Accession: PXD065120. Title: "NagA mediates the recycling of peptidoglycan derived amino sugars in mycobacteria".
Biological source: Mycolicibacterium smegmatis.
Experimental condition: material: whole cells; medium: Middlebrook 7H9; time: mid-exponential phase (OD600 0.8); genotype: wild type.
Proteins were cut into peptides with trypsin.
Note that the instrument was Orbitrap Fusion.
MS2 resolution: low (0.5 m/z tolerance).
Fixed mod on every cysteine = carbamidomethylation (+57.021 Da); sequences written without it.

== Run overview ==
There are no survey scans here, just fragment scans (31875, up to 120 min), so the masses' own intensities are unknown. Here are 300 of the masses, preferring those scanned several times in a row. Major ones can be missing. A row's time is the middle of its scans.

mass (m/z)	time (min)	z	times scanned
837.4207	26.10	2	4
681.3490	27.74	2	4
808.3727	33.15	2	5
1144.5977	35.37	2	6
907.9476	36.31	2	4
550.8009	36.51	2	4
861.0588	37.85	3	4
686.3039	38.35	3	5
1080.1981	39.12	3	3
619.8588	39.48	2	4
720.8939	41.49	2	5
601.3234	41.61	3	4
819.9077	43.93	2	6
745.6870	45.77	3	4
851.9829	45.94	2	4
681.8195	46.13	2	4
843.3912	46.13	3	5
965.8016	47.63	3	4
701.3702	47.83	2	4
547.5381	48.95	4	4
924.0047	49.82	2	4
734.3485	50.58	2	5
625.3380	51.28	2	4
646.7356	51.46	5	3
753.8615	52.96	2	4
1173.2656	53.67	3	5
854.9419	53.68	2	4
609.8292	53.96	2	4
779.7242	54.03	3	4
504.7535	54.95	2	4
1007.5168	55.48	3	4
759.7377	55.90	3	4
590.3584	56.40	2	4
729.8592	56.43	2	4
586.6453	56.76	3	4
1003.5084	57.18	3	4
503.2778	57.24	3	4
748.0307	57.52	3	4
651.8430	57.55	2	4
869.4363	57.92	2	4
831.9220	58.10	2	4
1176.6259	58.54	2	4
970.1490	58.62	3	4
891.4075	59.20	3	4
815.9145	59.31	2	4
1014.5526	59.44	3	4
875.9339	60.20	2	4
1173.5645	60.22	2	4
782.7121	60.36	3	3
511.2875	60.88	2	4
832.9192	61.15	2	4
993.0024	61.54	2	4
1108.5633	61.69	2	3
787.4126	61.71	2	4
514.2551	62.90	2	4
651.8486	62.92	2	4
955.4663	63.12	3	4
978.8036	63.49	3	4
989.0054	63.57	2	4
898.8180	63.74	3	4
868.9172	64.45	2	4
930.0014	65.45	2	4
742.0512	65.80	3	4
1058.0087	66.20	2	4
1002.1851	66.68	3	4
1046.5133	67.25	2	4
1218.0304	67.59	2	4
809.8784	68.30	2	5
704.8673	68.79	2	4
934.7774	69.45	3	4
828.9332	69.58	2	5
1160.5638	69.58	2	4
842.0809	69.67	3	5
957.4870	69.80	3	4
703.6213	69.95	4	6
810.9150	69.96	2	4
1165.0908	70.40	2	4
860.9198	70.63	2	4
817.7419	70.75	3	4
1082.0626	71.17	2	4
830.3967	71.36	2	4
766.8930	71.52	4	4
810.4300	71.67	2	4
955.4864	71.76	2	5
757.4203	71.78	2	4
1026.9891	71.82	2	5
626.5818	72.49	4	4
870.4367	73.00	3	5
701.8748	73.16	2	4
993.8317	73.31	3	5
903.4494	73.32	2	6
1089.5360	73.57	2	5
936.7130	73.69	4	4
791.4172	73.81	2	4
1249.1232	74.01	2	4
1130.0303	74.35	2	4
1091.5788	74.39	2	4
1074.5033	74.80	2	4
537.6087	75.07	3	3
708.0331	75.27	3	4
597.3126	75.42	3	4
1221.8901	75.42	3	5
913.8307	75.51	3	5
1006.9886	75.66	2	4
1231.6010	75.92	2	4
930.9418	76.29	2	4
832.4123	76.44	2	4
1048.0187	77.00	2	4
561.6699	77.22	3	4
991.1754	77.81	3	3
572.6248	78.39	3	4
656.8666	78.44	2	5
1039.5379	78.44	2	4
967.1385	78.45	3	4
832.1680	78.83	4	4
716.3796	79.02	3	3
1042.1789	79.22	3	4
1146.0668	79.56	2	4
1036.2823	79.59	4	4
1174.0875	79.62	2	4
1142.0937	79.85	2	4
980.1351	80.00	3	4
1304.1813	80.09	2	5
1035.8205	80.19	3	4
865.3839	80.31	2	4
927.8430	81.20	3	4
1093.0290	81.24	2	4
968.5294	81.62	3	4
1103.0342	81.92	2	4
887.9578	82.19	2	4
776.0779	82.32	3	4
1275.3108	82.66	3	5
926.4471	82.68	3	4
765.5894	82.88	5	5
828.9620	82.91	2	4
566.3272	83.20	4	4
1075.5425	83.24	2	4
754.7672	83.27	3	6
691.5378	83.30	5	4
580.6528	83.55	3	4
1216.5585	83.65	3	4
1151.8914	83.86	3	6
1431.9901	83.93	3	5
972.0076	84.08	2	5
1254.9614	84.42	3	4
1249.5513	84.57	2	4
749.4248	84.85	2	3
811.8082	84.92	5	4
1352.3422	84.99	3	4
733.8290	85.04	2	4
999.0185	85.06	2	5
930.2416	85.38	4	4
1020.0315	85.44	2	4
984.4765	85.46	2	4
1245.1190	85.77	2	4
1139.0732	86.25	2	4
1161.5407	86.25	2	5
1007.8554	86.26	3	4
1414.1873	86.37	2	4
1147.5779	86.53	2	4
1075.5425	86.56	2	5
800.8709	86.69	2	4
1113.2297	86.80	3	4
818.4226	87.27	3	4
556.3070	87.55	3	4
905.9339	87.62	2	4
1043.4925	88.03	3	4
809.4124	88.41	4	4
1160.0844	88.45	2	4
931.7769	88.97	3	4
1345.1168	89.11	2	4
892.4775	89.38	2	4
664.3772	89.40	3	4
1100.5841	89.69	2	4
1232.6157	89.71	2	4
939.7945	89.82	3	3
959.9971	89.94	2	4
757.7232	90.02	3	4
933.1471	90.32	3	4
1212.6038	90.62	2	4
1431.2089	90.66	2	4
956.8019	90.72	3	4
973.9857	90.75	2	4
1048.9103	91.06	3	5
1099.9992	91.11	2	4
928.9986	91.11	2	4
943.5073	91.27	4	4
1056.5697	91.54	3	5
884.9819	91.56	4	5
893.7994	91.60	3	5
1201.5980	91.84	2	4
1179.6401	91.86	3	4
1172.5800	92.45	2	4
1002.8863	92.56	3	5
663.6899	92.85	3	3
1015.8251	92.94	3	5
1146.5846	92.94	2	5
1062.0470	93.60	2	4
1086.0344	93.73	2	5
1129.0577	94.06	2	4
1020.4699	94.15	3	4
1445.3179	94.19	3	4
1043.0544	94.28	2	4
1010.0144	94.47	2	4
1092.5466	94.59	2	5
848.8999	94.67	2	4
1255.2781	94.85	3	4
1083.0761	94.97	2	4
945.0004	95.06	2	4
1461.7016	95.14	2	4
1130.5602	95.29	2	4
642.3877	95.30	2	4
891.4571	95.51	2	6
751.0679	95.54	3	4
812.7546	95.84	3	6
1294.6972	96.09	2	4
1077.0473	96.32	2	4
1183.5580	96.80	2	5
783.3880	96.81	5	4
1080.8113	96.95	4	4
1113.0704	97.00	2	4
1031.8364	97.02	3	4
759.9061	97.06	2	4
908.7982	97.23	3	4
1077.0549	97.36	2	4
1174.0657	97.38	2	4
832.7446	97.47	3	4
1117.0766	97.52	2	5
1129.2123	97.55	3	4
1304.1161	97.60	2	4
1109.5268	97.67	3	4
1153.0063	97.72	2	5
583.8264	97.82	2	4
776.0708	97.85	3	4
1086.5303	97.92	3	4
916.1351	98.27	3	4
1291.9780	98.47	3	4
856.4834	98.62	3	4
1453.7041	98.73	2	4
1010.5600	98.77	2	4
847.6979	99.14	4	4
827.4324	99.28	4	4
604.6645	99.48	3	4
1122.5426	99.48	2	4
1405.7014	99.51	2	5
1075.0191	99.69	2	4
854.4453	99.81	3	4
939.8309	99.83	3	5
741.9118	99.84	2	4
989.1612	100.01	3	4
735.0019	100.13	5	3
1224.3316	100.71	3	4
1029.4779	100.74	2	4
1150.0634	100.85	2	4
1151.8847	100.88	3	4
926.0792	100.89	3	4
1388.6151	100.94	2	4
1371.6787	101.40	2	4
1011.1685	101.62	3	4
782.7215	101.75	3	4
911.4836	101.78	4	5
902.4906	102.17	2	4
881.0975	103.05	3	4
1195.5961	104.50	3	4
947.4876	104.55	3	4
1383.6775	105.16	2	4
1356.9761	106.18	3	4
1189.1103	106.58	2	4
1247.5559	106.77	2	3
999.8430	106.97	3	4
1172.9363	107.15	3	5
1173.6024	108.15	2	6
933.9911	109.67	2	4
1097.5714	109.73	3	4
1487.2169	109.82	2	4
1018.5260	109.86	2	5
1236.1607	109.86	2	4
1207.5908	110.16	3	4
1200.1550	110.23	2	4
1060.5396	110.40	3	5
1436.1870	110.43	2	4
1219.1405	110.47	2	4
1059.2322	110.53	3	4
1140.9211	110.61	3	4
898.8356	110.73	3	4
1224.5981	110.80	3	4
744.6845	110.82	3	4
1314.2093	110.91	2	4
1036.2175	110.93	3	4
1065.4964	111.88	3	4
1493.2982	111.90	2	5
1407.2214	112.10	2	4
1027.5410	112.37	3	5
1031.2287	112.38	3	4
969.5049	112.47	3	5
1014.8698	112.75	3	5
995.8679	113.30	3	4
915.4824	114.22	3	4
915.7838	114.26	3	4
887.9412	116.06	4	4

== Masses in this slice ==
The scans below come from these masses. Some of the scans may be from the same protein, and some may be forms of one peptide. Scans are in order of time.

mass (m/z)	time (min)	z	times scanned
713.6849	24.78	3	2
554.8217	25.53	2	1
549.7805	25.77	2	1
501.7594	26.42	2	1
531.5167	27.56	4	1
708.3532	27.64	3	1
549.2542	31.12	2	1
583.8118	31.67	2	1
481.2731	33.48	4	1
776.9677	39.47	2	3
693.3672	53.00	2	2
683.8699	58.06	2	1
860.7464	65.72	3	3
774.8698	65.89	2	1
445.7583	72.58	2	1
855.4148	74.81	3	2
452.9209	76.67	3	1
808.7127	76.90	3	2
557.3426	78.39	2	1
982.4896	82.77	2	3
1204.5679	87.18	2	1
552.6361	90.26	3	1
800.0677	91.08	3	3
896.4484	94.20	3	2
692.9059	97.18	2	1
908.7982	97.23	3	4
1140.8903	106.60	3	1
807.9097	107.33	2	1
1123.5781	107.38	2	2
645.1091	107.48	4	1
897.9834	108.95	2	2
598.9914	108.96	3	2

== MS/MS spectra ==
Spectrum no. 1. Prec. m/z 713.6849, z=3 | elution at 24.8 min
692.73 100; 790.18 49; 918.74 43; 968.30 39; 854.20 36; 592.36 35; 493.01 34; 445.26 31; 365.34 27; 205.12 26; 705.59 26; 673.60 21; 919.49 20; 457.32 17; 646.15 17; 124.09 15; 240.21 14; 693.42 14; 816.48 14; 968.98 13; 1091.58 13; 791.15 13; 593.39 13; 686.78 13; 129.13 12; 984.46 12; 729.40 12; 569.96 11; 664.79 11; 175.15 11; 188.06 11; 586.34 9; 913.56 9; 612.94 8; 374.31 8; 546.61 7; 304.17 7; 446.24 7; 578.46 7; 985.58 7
Ranked matches:
  GM(+15.99)VEKPRPEDAPSHFAAAGR (0.99)
Source protein: UTP--glucose-1-phosphate uridylyltransferase (galU, I7G7R7)
Peak annotations: 790.18 y15++; 918.74 y17++; 968.30 y18++; 854.20 y16++; 592.36 y6; 493.01 y10++; 445.26 y5; 365.34 y7++; 205.12 b2; 457.32 y9++; 646.15 y18+++; 816.48 y8; 593.39 y6 13C; 984.46 y10; 729.40 y7; 175.15 y1; 913.56 y9; 374.31 y4; 304.17 b3; 446.24 y5 13C; 578.46 b10++; 985.58 y10 13C

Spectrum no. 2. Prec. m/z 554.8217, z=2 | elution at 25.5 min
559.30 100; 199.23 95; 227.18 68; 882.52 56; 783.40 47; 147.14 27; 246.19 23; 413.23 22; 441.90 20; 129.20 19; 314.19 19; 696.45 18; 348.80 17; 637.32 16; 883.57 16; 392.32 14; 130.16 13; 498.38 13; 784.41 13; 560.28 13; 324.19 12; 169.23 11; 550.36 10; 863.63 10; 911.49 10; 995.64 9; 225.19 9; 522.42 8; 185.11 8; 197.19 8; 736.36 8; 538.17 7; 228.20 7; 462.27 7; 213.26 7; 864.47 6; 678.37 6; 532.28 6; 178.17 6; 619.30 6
Ranked matches:
  LLVSHPSEVK (0.99)
Source protein: Transcriptional regulator, TetR family (MSMEI_4723, I7G658)
Peak annotations: 559.30 y5; 199.23 a2; 227.18 b2; 882.52 y8; 783.40 y7; 147.14 y1; 246.19 y2; 413.23 b4; 441.90 y8++; 129.20 y1-H2O; 696.45 y6; 348.80 y6++; 883.57 y8 13C; 392.32 y7++; 498.38 y9++; 784.41 y7 13C; 560.28 y5 13C; 324.19 b6++; 550.36 b5; 995.64 y9; 462.27 y4; 678.37 y6-H2O; 532.28 b5-H2O

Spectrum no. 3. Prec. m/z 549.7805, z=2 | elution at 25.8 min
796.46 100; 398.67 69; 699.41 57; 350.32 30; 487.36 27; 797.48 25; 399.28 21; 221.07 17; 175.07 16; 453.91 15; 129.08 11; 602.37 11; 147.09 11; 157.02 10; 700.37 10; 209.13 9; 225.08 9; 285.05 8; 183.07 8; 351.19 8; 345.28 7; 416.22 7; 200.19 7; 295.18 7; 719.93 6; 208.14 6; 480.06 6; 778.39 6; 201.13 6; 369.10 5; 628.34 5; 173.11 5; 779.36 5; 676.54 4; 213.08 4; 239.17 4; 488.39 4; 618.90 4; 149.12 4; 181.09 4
Ranked matches:
  SSQPPDAAGLR (0.99)
Source protein: Clavaldehyde dehydrogenase (MSMEG_4742, A0R1G3)
Peak annotations: 796.46 y8; 398.67 y8++; 699.41 y7; 350.32 y7++; 487.36 y5; 797.48 y8 13C; 175.07 b2 or y1; 453.91 y9-H2O++; 602.37 y6; 147.09 a2; 157.02 b2-H2O; 700.37 y7 13C; 285.05 b3-H2O; 345.28 y3; 416.22 y4; 778.39 y8-H2O; 488.39 y5 13C

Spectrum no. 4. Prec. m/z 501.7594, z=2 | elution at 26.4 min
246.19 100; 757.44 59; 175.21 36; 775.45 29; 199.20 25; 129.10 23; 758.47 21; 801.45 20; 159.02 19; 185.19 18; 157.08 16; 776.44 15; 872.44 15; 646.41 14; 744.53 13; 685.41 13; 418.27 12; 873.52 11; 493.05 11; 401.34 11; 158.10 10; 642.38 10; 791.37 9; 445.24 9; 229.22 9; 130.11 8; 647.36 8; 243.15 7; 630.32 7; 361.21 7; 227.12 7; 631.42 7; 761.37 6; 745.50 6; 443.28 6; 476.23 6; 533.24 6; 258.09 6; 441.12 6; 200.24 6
Ranked matches:
  LAWRDDAR (0.99)
Source protein: Phosphoglycerate mutase (MSMEI_4467, I7GCI6)
Peak annotations: 246.19 y2; 757.44 b6; 175.21 y1; 758.47 b6 13C; 801.45 y6-NH3; 159.02 immonium W; 185.19 b2; 157.08 y1-H2O or a2; 872.44 y7-NH3; 493.05 prec-H2O++; 642.38 b5; 445.24 y7++; 229.22 y2-NH3; 361.21 y3; 476.23 y4

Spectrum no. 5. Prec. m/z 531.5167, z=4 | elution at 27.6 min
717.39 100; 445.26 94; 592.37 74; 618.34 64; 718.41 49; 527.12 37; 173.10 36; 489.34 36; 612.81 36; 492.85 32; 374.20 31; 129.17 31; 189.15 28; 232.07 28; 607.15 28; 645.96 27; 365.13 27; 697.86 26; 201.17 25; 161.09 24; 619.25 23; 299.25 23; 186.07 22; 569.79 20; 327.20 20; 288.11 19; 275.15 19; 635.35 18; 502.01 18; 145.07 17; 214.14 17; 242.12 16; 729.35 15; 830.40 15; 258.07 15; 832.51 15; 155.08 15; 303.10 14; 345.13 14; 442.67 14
Compared with scan 1, the neutral mass is about 16.00 Da lighter. Shared peaks include scan 1's y4, y5, y6, y7 and y10++. Shifted by that mass: scan 1's b2 to 189.15, b3 to 288.11.
Ranked matches:
  GMVEKPRPEDAPSHFAAAGR (0.99)
Source protein: UTP--glucose-1-phosphate uridylyltransferase (galU, I7G7R7)
Peak annotations: 445.26 y5; 592.37 y6; 612.81 y17+++; 492.85 y10++; 374.20 y4; 189.15 b2; 232.07 y2; 697.86 b13++; 161.09 a2; 288.11 b3; 214.14 y2-H2O; 729.35 y7; 303.10 y3; 442.67 y13+++

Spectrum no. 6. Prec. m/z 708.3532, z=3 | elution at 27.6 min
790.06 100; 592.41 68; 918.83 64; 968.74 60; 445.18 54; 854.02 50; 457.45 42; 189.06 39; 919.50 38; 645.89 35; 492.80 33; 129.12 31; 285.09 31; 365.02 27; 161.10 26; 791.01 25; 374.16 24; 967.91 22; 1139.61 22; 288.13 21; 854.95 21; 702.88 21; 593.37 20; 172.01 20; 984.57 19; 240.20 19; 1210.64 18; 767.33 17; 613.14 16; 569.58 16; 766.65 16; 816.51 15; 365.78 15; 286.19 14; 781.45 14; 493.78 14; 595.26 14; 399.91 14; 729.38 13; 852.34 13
The same neutral mass as scan 5, in a different charge state and at about the same time. Shared peaks include scan 5's b2, b3, y4, y5, y6, y7 and y10++.
Ranked matches:
  GMVEKPRPEDAPSHFAAAGR (0.99)
Source protein: UTP--glucose-1-phosphate uridylyltransferase (galU, I7G7R7)
Peak annotations: 790.06 y15++; 592.41 y6; 918.83 y17++; 445.18 y5; 854.02 y16++; 457.45 y9++; 189.06 b2; 492.80 y10++; 285.09 y3-H2O; 161.10 a2; 374.16 y4; 967.91 y18++; 1139.61 b10; 288.13 b3; 593.37 y6 13C; 984.57 y10; 1210.64 b11; 766.65 b14++; 816.51 y8; 399.91 b7++; 729.38 y7

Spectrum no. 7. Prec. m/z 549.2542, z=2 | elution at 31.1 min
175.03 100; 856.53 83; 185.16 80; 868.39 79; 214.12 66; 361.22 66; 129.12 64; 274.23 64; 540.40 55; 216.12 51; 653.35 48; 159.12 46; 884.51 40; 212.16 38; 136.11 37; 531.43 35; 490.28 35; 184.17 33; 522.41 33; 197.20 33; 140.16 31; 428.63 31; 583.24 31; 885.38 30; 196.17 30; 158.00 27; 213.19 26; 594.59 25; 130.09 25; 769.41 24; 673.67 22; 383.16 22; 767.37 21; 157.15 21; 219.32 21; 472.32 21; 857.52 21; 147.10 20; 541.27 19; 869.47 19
Ranked matches:
  QTTNYEWR (0.99)
Source protein: Methyltransferase type 11 (MSMEI_4029, I7G4F7)
Peak annotations: 175.03 y1; 868.39 y6; 361.22 y2; 540.40 prec-H2O++; 653.35 y4; 159.12 immonium W; 212.16 b2-H2O; 136.11 immonium Y; 490.28 y3; 767.37 y5; 157.15 y1-H2O; 472.32 y3-H2O; 869.47 y6 13C

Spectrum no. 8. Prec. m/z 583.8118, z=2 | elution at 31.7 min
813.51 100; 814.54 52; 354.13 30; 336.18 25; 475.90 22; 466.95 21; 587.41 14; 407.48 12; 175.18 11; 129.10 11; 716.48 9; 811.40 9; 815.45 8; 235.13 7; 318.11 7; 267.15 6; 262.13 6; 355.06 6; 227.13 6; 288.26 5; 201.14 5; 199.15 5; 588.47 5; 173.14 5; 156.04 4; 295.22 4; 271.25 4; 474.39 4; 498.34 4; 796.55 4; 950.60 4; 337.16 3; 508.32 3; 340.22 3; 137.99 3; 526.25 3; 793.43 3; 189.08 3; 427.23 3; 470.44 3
Ranked matches:
  SEHPELSVIR (0.99)
Source protein: Clavaldehyde dehydrogenase (MSMEG_4742, A0R1G3)
Peak annotations: 813.51 y7; 814.54 y7 13C; 354.13 b3; 336.18 b3-H2O; 475.90 y8++; 466.95 y8-H2O++; 587.41 y5; 407.48 y7++; 175.18 y1; 716.48 y6; 355.06 b3 13C; 288.26 y2; 199.15 b2-H2O; 588.47 y5 13C; 271.25 y2-NH3; 474.39 y4; 796.55 y7-NH3; 950.60 y8; 189.08 a2

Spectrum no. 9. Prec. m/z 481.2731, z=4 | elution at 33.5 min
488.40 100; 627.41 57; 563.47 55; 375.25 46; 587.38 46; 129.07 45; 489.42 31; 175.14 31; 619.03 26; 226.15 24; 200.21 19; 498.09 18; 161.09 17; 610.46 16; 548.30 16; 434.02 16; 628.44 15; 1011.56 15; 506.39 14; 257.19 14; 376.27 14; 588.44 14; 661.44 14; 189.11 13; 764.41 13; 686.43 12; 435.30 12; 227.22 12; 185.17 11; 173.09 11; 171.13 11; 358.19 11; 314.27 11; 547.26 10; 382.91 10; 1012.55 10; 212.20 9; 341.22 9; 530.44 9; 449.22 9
Ranked matches:
  AKVEKDPENPQVVLTVR (0.99)
Source protein: DNA-binding response regulator MtrA (mtrA, A0QTK2)
Peak annotations: 488.40 y4; 375.25 y3; 587.38 y5; 489.42 y4 13C; 175.14 y1; 619.03 b11++; 200.21 b2; 1011.56 b9; 506.39 b9++; 257.19 y2-NH3; 376.27 y3 13C; 588.44 y5 13C; 686.43 y6; 358.19 y3-NH3; 1012.55 b9 13C; 449.22 b8++

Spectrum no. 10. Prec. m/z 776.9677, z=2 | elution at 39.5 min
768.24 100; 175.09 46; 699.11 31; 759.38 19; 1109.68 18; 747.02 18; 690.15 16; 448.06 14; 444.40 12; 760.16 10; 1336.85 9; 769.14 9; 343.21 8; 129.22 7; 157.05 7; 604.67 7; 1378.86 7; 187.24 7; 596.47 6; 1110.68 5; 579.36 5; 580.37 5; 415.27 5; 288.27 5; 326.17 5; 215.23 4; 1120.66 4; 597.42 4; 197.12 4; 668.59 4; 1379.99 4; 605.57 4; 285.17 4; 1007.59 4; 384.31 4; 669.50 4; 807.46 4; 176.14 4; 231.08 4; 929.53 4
Ranked matches:
  RQPLLIVSSDLRR (0.90)
Source protein: Phosphoglycerate mutase (MSMEI_4467, I7GCI6)
Peak annotations: 768.24 prec-H2O++; 175.09 y1; 699.11 y12++; 1109.68 b10; 690.15 b12++ or y12-H2O++; 444.40 y3; 129.22 a1; 157.05 y1-H2O; 1110.68 b10 13C; 285.17 b2

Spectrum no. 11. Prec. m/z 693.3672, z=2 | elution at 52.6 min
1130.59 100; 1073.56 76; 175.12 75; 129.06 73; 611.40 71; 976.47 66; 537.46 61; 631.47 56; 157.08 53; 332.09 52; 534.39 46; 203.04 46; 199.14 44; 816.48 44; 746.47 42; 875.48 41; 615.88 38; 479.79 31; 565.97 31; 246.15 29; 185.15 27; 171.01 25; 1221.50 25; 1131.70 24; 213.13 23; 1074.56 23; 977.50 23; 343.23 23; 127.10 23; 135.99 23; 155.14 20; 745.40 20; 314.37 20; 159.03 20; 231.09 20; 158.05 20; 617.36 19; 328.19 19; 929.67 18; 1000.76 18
Ranked matches:
  VGVGPTEDTEILR (0.99)
Source protein: Clavaldehyde dehydrogenase (MSMEG_4742, A0R1G3)
Peak annotations: 1130.59 y10; 1073.56 y9; 175.12 y1; 129.06 a2; 976.47 y8; 537.46 y9++; 631.47 y5; 157.08 b2; 746.47 y6; 875.48 y7; 565.97 y10++; 1131.70 y10 13C; 1074.56 y9 13C; 977.50 y8 13C

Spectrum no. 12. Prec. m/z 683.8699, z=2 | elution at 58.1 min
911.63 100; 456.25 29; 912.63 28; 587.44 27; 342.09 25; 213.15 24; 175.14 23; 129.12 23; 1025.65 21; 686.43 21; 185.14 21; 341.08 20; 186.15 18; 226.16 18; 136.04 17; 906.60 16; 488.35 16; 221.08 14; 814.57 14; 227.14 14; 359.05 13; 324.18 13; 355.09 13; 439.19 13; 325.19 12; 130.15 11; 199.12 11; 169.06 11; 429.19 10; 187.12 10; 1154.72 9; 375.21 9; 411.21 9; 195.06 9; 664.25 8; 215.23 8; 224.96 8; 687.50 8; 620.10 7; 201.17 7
Against scan 9, the neutral mass is about 555.34 Da lighter. Shared peaks include scan 9's y1, y3, y4, y5 and y6. Shifted by that mass: scan 9's b9 to 456.25 (b4 here).
Ranked matches:
  DPENPQVVLTVR (0.99)
Source protein: DNA-binding response regulator MtrA (mtrA, A0QTK2)
Peak annotations: 911.63 y8; 456.25 b4; 912.63 y8 13C; 587.44 y5; 342.09 b3; 213.15 b2; 175.14 y1; 1025.65 y9; 686.43 y6; 185.14 a2; 488.35 y4; 814.57 y7; 324.18 b3-H2O; 439.19 b4-NH3; 1154.72 y10; 375.21 y3; 195.06 b2-H2O; 664.25 b6-NH3; 687.50 y6 13C

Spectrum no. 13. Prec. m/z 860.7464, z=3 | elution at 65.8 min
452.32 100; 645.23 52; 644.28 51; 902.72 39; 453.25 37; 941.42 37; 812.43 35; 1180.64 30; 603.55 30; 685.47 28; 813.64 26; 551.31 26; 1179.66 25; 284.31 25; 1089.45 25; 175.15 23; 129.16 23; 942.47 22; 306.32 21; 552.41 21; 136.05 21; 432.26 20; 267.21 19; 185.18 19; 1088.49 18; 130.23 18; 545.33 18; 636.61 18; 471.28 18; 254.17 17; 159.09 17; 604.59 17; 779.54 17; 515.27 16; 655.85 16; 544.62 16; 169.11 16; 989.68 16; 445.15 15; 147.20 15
Ranked matches:
  RNEDEPAEM(+15.99)LSIGDVEIDVPAHK (0.99)
Source protein: DNA-binding response regulator MtrA (mtrA, A0QTK2)
Peak annotations: 452.32 y4; 645.23 b11++; 644.28 b5; 453.25 y4 13C; 941.42 b8; 812.43 b7; 551.31 y5; 1179.66 y11; 284.31 y2; 129.16 a1 or y1-H2O; 942.47 b8 13C; 136.05 b2++; 267.21 y2-NH3; 1088.49 b9; 471.28 b8++; 254.17 b2-NH3; 779.54 y7; 515.27 b4; 544.62 b9++; 989.68 y9-H2O; 147.20 y1

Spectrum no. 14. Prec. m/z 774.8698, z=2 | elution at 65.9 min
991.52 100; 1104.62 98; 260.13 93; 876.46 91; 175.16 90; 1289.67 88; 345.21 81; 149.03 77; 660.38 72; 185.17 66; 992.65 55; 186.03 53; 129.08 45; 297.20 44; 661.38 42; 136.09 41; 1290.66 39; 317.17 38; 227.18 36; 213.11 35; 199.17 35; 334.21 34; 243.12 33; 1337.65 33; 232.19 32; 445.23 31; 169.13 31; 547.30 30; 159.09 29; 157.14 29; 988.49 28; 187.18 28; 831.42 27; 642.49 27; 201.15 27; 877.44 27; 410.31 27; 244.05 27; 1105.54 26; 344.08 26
Ranked matches:
  MQGQLDTDLSDLGR (0.99)
Source protein: Phosphoglycerate mutase (MSMEI_4467, I7GCI6)
Peak annotations: 991.52 y9; 1104.62 y10; 260.13 b2; 876.46 y8; 175.16 y1; 1289.67 y12; 345.21 y3; 660.38 y6; 992.65 y9 13C; 1290.66 y12 13C; 317.17 b3; 243.12 b2-NH3; 232.19 y2 or a2; 445.23 b4; 547.30 y5; 157.14 y1-H2O; 642.49 y6-H2O; 877.44 y8 13C; 1105.54 y10 13C

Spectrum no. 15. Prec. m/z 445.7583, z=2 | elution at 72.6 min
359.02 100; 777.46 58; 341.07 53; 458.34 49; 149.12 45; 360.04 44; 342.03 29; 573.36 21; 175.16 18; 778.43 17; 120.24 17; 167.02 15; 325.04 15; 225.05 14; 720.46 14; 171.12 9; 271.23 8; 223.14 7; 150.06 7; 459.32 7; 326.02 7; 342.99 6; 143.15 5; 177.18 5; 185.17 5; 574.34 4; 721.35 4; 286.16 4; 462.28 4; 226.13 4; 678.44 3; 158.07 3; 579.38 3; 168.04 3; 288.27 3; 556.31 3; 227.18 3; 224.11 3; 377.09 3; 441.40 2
Ranked matches:
  IGFDGLLR (0.99)
Source protein: Exopolyphosphatase 2 (MSMEG_5413, A0R3B6)
Peak annotations: 777.46 y7; 458.34 y4; 573.36 y5; 175.16 y1; 778.43 y7 13C; 120.24 immonium F; 720.46 y6; 171.12 b2; 271.23 y2-NH3; 459.32 y4 13C; 143.15 a2; 574.34 y5 13C; 721.35 y6 13C; 462.28 a5; 158.07 y1-NH3; 288.27 y2; 556.31 y5-NH3; 441.40 y4-NH3

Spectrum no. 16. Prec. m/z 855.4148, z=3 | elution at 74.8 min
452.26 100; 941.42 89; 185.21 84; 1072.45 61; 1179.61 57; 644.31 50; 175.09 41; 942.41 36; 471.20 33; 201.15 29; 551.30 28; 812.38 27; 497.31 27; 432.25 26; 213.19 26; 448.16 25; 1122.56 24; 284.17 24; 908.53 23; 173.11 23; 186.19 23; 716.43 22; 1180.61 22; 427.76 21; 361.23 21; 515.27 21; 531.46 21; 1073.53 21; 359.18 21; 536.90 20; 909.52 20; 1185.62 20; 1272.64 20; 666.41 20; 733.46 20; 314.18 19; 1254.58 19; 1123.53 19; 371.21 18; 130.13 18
Against scan 13, the neutral mass is about 15.99 Da lighter. Shared peaks include that scan's b5, b7, b8, b8++, y2, y4, y5 and y11. Shifted by that mass, divided by the ion's charge: that scan's b9 to 1072.45, b9++ to 536.90.
Ranked matches:
  RNEDEPAEMLSIGDVEIDVPAHK (0.99)
Source protein: DNA-binding response regulator MtrA (mtrA, A0QTK2)
Peak annotations: 452.26 y4; 941.42 b8; 1072.45 b9; 1179.61 y11; 644.31 b5; 942.41 b8 13C; 471.20 b8++; 551.30 y5; 812.38 b7; 497.31 b4-H2O; 1122.56 y10; 284.17 y2; 908.53 y8; 1180.61 y11 13C; 515.27 b4; 1073.53 b9 13C; 536.90 b9++; 1185.62 b10; 1272.64 b11; 666.41 y6; 1254.58 b11-H2O; 1123.53 y10 13C; 371.21 b6++; 130.13 y1-NH3

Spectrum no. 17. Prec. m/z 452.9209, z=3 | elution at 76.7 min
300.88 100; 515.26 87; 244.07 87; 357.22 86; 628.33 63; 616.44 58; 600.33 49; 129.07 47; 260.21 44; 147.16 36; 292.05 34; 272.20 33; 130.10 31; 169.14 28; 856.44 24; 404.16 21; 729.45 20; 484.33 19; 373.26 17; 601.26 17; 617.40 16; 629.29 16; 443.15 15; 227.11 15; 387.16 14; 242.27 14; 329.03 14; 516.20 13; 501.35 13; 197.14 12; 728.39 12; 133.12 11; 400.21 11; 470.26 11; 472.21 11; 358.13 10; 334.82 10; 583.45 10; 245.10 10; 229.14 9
Ranked matches:
  GADRDLLDQLLK (0.99)
Source protein: Clavaldehyde dehydrogenase (MSMEG_4742, A0R1G3)
Peak annotations: 515.26 b5; 244.07 b3; 628.33 b6; 616.44 y5; 129.07 b2; 260.21 y2; 147.16 y1; 856.44 b8; 729.45 y6; 373.26 y3; 617.40 y5 13C; 629.29 b6 13C; 516.20 b5 13C; 501.35 y4; 400.21 b4; 470.26 y8-H2O++

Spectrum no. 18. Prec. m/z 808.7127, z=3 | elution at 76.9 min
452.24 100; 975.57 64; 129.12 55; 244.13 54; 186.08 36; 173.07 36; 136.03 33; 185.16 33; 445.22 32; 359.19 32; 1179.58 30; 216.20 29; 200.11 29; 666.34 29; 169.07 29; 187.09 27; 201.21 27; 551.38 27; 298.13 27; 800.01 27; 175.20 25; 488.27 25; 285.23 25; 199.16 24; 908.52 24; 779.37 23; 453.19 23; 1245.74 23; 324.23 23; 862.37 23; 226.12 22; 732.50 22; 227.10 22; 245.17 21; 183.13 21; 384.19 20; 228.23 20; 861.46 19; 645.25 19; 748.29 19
Against scan 13, this peptide measures about 156.10 Da lighter. Shared peaks include scan 13's y4, y5, y7 and y11. Shifted by that mass: that scan's b4 to 359.19 (b3 here), b5 to 488.27 (b4 here).
Ranked matches:
  NEDEPAEM(+15.99)LSIGDVEIDVPAHK (0.90)
Source protein: DNA-binding response regulator MtrA (mtrA, A0QTK2)
Peak annotations: 452.24 y4; 129.12 y1-H2O; 244.13 b2; 359.19 b3; 1179.58 y11; 216.20 a2; 666.34 y6; 551.38 y5; 488.27 b4; 908.52 y8; 779.37 y7; 453.19 y4 13C; 226.12 b2-H2O

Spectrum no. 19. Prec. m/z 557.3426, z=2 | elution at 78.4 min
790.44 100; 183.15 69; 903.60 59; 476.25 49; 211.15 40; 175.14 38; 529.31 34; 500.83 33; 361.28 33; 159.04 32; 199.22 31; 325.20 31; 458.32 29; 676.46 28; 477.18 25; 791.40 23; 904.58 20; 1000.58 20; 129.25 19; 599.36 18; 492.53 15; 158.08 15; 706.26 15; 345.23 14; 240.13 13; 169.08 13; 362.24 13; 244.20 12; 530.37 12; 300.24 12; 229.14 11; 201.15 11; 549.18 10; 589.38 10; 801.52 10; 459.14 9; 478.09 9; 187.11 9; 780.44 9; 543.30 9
Ranked matches:
  IPLNFAIVAR (0.99)
Source protein: Methyltransferase type 11 (MSMEI_4029, I7G4F7)
Peak annotations: 790.44 y7; 183.15 a2; 903.60 y8; 211.15 b2; 175.14 y1; 529.31 y5; 500.83 y9++; 458.32 y4; 676.46 y6; 791.40 y7 13C; 904.58 y8 13C; 1000.58 y9; 158.08 y1-NH3; 345.23 y3; 530.37 y5 13C; 229.14 y2-NH3; 459.14 y4 13C

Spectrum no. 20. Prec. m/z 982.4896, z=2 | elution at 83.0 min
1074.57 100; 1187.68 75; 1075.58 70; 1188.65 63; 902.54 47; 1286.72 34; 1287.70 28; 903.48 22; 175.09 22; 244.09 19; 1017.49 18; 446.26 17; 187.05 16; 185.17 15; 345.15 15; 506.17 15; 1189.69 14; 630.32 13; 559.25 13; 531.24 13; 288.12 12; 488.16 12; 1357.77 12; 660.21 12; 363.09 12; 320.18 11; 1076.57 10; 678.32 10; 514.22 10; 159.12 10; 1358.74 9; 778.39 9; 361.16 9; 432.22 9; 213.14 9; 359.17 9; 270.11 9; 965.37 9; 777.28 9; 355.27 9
Ranked matches:
  GEGFDTAVIGDGSQALTAVR (0.99)
Source protein: DNA-binding response regulator MtrA (mtrA, A0QTK2)
Peak annotations: 1074.57 y11; 1187.68 y12; 1075.58 y11 13C; 1188.65 y12 13C; 902.54 y9; 1286.72 y13; 1287.70 y13 13C; 903.48 y9 13C; 175.09 y1; 244.09 b3; 1017.49 y10; 446.26 y4; 187.05 b2; 345.15 y3; 506.17 b5; 630.32 y6; 559.25 y5; 488.16 b5-H2O; 1357.77 y14; 660.21 b7-H2O; 363.09 a4; 678.32 b7; 159.12 a2; 1358.74 y14 13C; 778.39 y16-H2O++; 777.28 b8

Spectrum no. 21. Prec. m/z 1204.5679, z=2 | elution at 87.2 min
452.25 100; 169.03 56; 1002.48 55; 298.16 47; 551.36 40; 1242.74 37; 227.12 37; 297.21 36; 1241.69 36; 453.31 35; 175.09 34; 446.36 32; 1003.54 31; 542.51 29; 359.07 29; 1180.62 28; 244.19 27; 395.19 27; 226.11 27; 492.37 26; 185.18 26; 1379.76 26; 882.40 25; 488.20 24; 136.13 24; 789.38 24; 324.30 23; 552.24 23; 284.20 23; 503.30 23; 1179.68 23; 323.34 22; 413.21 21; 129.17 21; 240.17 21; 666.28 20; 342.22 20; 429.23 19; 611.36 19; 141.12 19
Against scan 18, the neutral mass is about 16.00 Da lighter. The peaks in common include scan 18's b2, b3, b4, y4, y5, y6 and y11.
Ranked matches:
  NEDEPAEMLSIGDVEIDVPAHK (0.90)
Source protein: DNA-binding response regulator MtrA (mtrA, A0QTK2)
Peak annotations: 452.25 y4; 551.36 y5; 227.12 b2-NH3; 453.31 y4 13C; 359.07 b3; 244.19 b2; 226.11 b2-H2O; 1379.76 y13; 488.20 b4; 284.20 y2; 1179.68 y11; 129.17 y1-H2O; 666.28 y6; 342.22 b3-NH3

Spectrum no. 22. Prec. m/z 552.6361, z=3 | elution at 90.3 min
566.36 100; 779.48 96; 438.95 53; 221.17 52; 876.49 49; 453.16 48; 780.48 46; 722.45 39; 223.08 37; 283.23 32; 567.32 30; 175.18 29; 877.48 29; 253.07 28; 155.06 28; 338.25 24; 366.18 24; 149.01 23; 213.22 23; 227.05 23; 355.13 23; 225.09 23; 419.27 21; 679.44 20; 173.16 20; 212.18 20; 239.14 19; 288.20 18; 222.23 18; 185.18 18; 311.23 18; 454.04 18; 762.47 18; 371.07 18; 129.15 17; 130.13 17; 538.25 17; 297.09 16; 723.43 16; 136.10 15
Ranked matches:
  SIHDLLTPGGVFMIR (0.99)
Source protein: Methyltransferase type 11 (MSMEI_4029, I7G4F7)
Peak annotations: 566.36 y4 or b5; 779.48 y7; 438.95 y8++; 876.49 y8; 453.16 b4; 722.45 y6; 175.18 y1; 338.25 b3; 227.05 b4++; 419.27 y3; 679.44 b6; 173.16 a2; 288.20 y2; 454.04 b4 13C; 762.47 b7-H2O or y7-NH3; 723.43 y6 13C

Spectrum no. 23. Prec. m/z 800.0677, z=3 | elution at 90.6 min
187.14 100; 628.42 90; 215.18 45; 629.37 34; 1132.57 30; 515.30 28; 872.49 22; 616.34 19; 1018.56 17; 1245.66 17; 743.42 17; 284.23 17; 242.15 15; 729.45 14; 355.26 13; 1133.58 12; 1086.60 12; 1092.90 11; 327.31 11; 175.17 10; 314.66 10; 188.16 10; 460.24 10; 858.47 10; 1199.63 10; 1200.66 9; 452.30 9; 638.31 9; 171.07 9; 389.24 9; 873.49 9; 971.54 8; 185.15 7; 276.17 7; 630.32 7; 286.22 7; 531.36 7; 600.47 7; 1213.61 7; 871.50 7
Ranked matches:
  TLADSIGGHAFELDVEDPAAITR (0.99)
Source protein: Clavaldehyde dehydrogenase (MSMEG_4742, A0R1G3)
Peak annotations: 187.14 a2; 628.42 y6; 215.18 b2; 629.37 y6 13C; 872.49 y8; 743.42 y7; 1086.60 y10; 1092.90 y21++; 175.17 y1; 314.66 y6++; 460.24 y4 or a5; 1199.63 y11 or b12; 389.24 y3; 873.49 y8 13C; 971.54 y9; 276.17 y2; 286.22 b3; 531.36 y5

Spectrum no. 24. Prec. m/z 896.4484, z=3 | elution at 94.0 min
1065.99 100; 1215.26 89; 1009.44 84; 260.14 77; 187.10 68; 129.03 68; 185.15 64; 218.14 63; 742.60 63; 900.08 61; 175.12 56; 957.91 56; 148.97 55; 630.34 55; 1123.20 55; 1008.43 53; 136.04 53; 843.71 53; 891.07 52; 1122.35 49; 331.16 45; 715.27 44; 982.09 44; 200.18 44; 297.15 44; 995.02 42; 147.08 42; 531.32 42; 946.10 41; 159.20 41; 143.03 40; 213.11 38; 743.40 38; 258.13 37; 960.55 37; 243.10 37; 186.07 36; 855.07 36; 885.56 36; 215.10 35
Ranked matches:
  MQGQLDTDLSDLGRDQAAAAAEVLAK (0.90)
Source protein: Phosphoglycerate mutase (MSMEI_4467, I7GCI6)
Peak annotations: 1065.99 y21++; 260.14 b2; 218.14 y2; 742.60 y15++; 900.08 y18++; 630.34 y6; 1008.43 y20++; 843.71 y17++; 1122.35 y22++; 331.16 y3; 147.08 y1; 243.10 b2-NH3

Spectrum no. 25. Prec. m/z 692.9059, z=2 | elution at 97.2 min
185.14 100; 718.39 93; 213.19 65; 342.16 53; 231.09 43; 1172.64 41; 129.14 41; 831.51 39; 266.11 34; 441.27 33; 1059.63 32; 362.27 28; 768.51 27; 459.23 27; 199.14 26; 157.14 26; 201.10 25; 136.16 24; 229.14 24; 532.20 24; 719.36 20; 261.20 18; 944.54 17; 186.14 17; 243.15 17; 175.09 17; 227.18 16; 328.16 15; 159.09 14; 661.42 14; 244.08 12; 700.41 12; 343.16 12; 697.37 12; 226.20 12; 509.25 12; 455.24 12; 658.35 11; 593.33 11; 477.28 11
Ranked matches:
  VLLDLLGEGLTNK (0.99)
Source protein: Two component transcriptional regulatory protein devr (MSMEG_5244, A0R2V2)
Peak annotations: 185.14 a2; 718.39 y7; 213.19 b2; 1172.64 y11; 129.14 y1-H2O; 831.51 y8; 441.27 b4; 1059.63 y10; 362.27 y3; 532.20 y5; 719.36 y7 13C; 261.20 y2; 944.54 y9; 243.15 y2-H2O; 661.42 y6; 700.41 y7-H2O

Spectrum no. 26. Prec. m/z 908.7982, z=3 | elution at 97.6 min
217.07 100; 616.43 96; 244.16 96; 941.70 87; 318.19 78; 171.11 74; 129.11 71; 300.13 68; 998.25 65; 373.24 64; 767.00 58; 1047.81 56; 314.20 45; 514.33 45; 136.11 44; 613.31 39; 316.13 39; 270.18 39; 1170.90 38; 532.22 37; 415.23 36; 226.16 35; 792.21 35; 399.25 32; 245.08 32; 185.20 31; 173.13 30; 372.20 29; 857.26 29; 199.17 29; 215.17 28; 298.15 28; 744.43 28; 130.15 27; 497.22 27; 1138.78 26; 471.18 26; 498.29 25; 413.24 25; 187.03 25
Ranked matches:
  TDTVDVVLGLESGADDYVMKPFKPK (0.90)
Source protein: DNA-binding response regulator MtrA (mtrA, A0QTK2)
Peak annotations: 217.07 b2; 616.43 y5; 244.16 y2; 941.70 y17++; 318.19 b3; 129.11 y1-H2O; 300.13 b3-H2O; 998.25 y18++; 1047.81 y19++; 136.11 immonium Y; 613.31 b6-H2O; 532.22 b5; 226.16 y2-H2O; 792.21 y14++; 372.20 y3; 199.17 b2-H2O; 744.43 y6; 187.03 y3++

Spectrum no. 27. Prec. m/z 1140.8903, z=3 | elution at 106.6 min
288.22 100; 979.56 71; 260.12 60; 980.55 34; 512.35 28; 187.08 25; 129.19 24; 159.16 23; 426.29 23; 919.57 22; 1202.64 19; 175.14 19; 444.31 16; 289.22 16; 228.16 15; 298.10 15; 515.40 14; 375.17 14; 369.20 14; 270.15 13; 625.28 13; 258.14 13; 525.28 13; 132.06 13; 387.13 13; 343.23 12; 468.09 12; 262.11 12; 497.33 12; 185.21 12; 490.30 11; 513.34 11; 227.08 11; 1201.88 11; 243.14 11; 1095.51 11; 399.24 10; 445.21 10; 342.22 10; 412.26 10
Ranked matches:
  TWVGVAGTMTTLSALAQNMTEYDPEQIHLSR (0.90)
Source protein: Exopolyphosphatase 2 (MSMEG_5413, A0R3B6)
Peak annotations: 288.22 b2; 979.56 y8; 260.12 a2; 980.55 y8 13C; 512.35 y4; 159.16 immonium W; 426.29 b4-H2O; 175.14 y1; 444.31 b4; 515.40 a5; 375.17 y3; 369.20 b3-H2O; 270.15 b2-H2O; 625.28 y5; 525.28 b5-H2O; 387.13 b3; 262.11 y2; 490.30 y8++; 513.34 y4 13C

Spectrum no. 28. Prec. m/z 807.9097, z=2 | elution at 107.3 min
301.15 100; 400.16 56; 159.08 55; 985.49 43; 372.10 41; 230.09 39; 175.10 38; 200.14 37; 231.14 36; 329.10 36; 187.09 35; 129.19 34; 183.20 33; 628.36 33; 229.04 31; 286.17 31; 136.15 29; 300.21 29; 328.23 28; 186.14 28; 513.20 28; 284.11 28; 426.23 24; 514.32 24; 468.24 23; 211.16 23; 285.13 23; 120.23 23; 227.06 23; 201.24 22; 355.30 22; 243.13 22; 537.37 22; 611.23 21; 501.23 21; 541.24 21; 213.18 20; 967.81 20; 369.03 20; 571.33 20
Ranked matches:
  LDVWNASAQVANDVL (0.90)
Source protein: Phosphoglycerate mutase (MSMEI_4467, I7GCI6)
Peak annotations: 159.08 immonium W; 985.49 b9; 628.36 b5; 229.04 b2; 300.21 a3; 328.23 b3; 513.20 y5-H2O; 211.16 b2-H2O; 611.23 b5-NH3; 213.18 y2-H2O

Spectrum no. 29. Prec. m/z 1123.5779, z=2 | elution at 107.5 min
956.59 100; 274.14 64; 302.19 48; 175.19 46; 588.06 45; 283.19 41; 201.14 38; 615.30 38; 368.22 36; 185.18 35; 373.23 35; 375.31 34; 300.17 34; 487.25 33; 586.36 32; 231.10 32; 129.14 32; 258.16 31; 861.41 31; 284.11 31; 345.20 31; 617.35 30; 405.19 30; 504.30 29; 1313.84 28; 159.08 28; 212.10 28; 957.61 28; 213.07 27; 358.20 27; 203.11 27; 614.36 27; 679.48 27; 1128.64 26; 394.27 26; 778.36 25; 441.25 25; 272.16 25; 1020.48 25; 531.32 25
Ranked matches:
  TEAALADYVALMIEHSVSAVR (0.90)
Source protein: Exopolyphosphatase 2 (MSMEG_5413, A0R3B6)
Peak annotations: 274.14 a3 or y2; 302.19 b3; 175.19 y1; 373.23 b4; 231.10 b2; 345.20 y3; 203.11 a2; 1128.64 y10; 531.32 y5

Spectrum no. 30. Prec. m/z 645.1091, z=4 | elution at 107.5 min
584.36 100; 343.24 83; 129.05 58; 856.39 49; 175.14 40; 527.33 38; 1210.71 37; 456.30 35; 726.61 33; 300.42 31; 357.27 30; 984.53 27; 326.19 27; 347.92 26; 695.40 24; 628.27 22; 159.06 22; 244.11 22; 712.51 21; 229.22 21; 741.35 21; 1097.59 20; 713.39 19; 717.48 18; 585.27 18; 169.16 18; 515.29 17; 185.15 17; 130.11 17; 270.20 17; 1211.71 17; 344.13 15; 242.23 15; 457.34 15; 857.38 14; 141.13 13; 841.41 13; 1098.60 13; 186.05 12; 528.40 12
Against scan 17, this peptide measures about 1220.67 Da heavier. Shared peaks include that scan's b2, b3, b5, b6 and b8.
Ranked matches:
  GADRDLLDQLLKLWVEQGALPAR (0.99)
Source protein: Clavaldehyde dehydrogenase (MSMEG_4742, A0R1G3)
Peak annotations: 584.36 y6; 343.24 y3; 129.05 b2; 856.39 b8; 175.14 y1; 527.33 y5; 1210.71 b11; 456.30 y4; 726.61 b13++; 984.53 b9; 326.19 y3-NH3; 695.40 y7-NH3; 628.27 b6; 159.06 immonium W; 244.11 b3; 712.51 y7; 741.35 b7; 1097.59 b10; 717.48 b13-H2O++; 585.27 y6 13C; 515.29 b5; 1211.71 b11 13C; 457.34 y4 13C; 857.38 b8 13C; 841.41 y8; 1098.60 b10 13C; 528.40 y5 13C

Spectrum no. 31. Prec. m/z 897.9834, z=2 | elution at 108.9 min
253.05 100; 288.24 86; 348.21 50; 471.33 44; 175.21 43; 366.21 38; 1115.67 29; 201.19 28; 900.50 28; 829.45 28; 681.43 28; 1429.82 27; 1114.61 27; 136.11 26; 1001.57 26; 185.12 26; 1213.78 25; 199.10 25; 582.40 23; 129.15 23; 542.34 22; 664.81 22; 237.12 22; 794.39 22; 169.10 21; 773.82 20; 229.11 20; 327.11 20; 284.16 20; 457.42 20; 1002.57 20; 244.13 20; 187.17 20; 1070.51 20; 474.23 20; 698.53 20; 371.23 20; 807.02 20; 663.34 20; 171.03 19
Ranked matches:
  HDLSEVLTALLEADLR (0.99)
Source protein: Methyltransferase type 11 (MSMEI_4029, I7G4F7)
Peak annotations: 253.05 b2; 288.24 y2; 348.21 b3-H2O; 175.21 y1; 366.21 b3; 900.50 y8; 829.45 y7 or y15++; 681.43 b6; 1429.82 y13; 1114.61 y10; 1001.57 y9; 1213.78 y11; 582.40 b5; 794.39 b7; 1002.57 y9 13C; 474.23 y4; 663.34 b6-H2O

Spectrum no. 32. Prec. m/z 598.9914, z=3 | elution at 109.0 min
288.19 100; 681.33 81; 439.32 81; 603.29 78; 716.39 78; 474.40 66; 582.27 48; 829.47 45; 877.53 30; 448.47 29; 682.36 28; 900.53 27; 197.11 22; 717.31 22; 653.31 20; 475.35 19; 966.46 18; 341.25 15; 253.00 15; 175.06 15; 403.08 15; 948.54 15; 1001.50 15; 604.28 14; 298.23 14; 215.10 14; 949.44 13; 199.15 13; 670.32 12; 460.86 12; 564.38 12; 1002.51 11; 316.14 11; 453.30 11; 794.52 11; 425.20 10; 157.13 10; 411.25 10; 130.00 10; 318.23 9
The same neutral mass as scan 31, at another charge and at about the same time. Shared peaks include scan 31's b5, b6, b7, y1, y2, y4, y8 and y9.
Ranked matches:
  HDLSEVLTALLEADLR (0.99)
Source protein: Methyltransferase type 11 (MSMEI_4029, I7G4F7)
Peak annotations: 288.19 y2; 681.33 b6; 439.32 b8-H2O++; 603.29 y5; 716.39 y6; 474.40 y4; 582.27 b5; 829.47 y7; 448.47 b8++; 682.36 b6 13C; 900.53 y8; 717.31 y6 13C; 653.31 a6; 475.35 y4 13C; 966.46 b9; 341.25 b6++; 253.00 b2; 175.06 y1; 403.08 y3; 1001.50 y9; 604.28 y5 13C; 1002.51 y9 13C; 453.30 b4; 794.52 b7; 425.20 a4; 157.13 y1-H2O

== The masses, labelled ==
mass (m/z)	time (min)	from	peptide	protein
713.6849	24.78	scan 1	GM(+15.99)VEKPRPEDAPSHFAAAGR	galU
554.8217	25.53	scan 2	LLVSHPSEVK	Transcriptional regulator, TetR family (I7G658)
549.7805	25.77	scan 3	SSQPPDAAGLR	Clavaldehyde dehydrogenase (A0R1G3)
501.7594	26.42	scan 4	LAWRDDAR	Phosphoglycerate mutase (I7GCI6)
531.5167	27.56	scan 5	GMVEKPRPEDAPSHFAAAGR	galU
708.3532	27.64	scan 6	GMVEKPRPEDAPSHFAAAGR	galU
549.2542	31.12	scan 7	QTTNYEWR	Methyltransferase type 11 (I7G4F7)
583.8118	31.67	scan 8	SEHPELSVIR	Clavaldehyde dehydrogenase (A0R1G3)
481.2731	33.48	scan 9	AKVEKDPENPQVVLTVR	mtrA
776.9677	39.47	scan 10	RQPLLIVSSDLRR	Phosphoglycerate mutase (I7GCI6)
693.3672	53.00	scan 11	VGVGPTEDTEILR	Clavaldehyde dehydrogenase (A0R1G3)
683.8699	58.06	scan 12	DPENPQVVLTVR	mtrA
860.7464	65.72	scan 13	RNEDEPAEM(+15.99)LSIGDVEIDVPAHK	mtrA
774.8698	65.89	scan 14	MQGQLDTDLSDLGR	Phosphoglycerate mutase (I7GCI6)
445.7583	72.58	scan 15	IGFDGLLR	Exopolyphosphatase 2 (A0R3B6)
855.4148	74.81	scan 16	RNEDEPAEMLSIGDVEIDVPAHK	mtrA
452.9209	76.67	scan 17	GADRDLLDQLLK	Clavaldehyde dehydrogenase (A0R1G3)
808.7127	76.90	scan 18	NEDEPAEM(+15.99)LSIGDVEIDVPAHK	mtrA
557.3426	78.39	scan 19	IPLNFAIVAR	Methyltransferase type 11 (I7G4F7)
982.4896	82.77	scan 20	GEGFDTAVIGDGSQALTAVR	mtrA
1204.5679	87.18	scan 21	NEDEPAEMLSIGDVEIDVPAHK	mtrA
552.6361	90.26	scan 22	SIHDLLTPGGVFMIR	Methyltransferase type 11 (I7G4F7)
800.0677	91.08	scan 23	TLADSIGGHAFELDVEDPAAITR	Clavaldehyde dehydrogenase (A0R1G3)
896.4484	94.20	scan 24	MQGQLDTDLSDLGRDQAAAAAEVLAK	Phosphoglycerate mutase (I7GCI6)
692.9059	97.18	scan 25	VLLDLLGEGLTNK	Two component transcriptional regulatory protein devr (A0R2V2)
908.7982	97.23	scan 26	TDTVDVVLGLESGADDYVMKPFKPK	mtrA
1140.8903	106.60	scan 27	TWVGVAGTMTTLSALAQNMTEYDPEQIHLSR	Exopolyphosphatase 2 (A0R3B6)
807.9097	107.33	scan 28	LDVWNASAQVANDVL	Phosphoglycerate mutase (I7GCI6)
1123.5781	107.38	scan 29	TEAALADYVALMIEHSVSAVR	Exopolyphosphatase 2 (A0R3B6)
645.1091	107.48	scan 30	GADRDLLDQLLKLWVEQGALPAR	Clavaldehyde dehydrogenase (A0R1G3)
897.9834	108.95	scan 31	HDLSEVLTALLEADLR	Methyltransferase type 11 (I7G4F7)
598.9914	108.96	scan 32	HDLSEVLTALLEADLR	Methyltransferase type 11 (I7G4F7)

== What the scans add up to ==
- Scans 3, 8, 11, 17, 23 and 30: 6 peptides of Clavaldehyde dehydrogenase (MSMEG_4742, A0R1G3). These scans cover residues 2-12, 49-71 and 168-213 of its 258 residues.
- Scans 4, 10, 14, 24 and 28: 5 peptides of Phosphoglycerate mutase (MSMEI_4467, I7GCI6). These scans cover residues 22-60, 107-114 and 212-226 of its 226 residues.
- Scans 7, 19, 22, 31 and 32: 4 peptides of Methyltransferase type 11 (MSMEI_4029, I7G4F7). These scans cover residues 165-179, 224-247 and 281-290 of its 293 residues.
- Scans 9, 12, 13, 16, 18, 20, 21 and 26: 6 peptides of DNA-binding response regulator MtrA (mtrA, A0QTK2). These scans cover residues 27-46, 86-110, 122-144 and 203-219 of its 228 residues.
- Scans 15, 27 and 29: 3 peptides of Exopolyphosphatase 2 (MSMEG_5413, A0R3B6). These scans cover residues 60-80 and 212-250 of its 316 residues.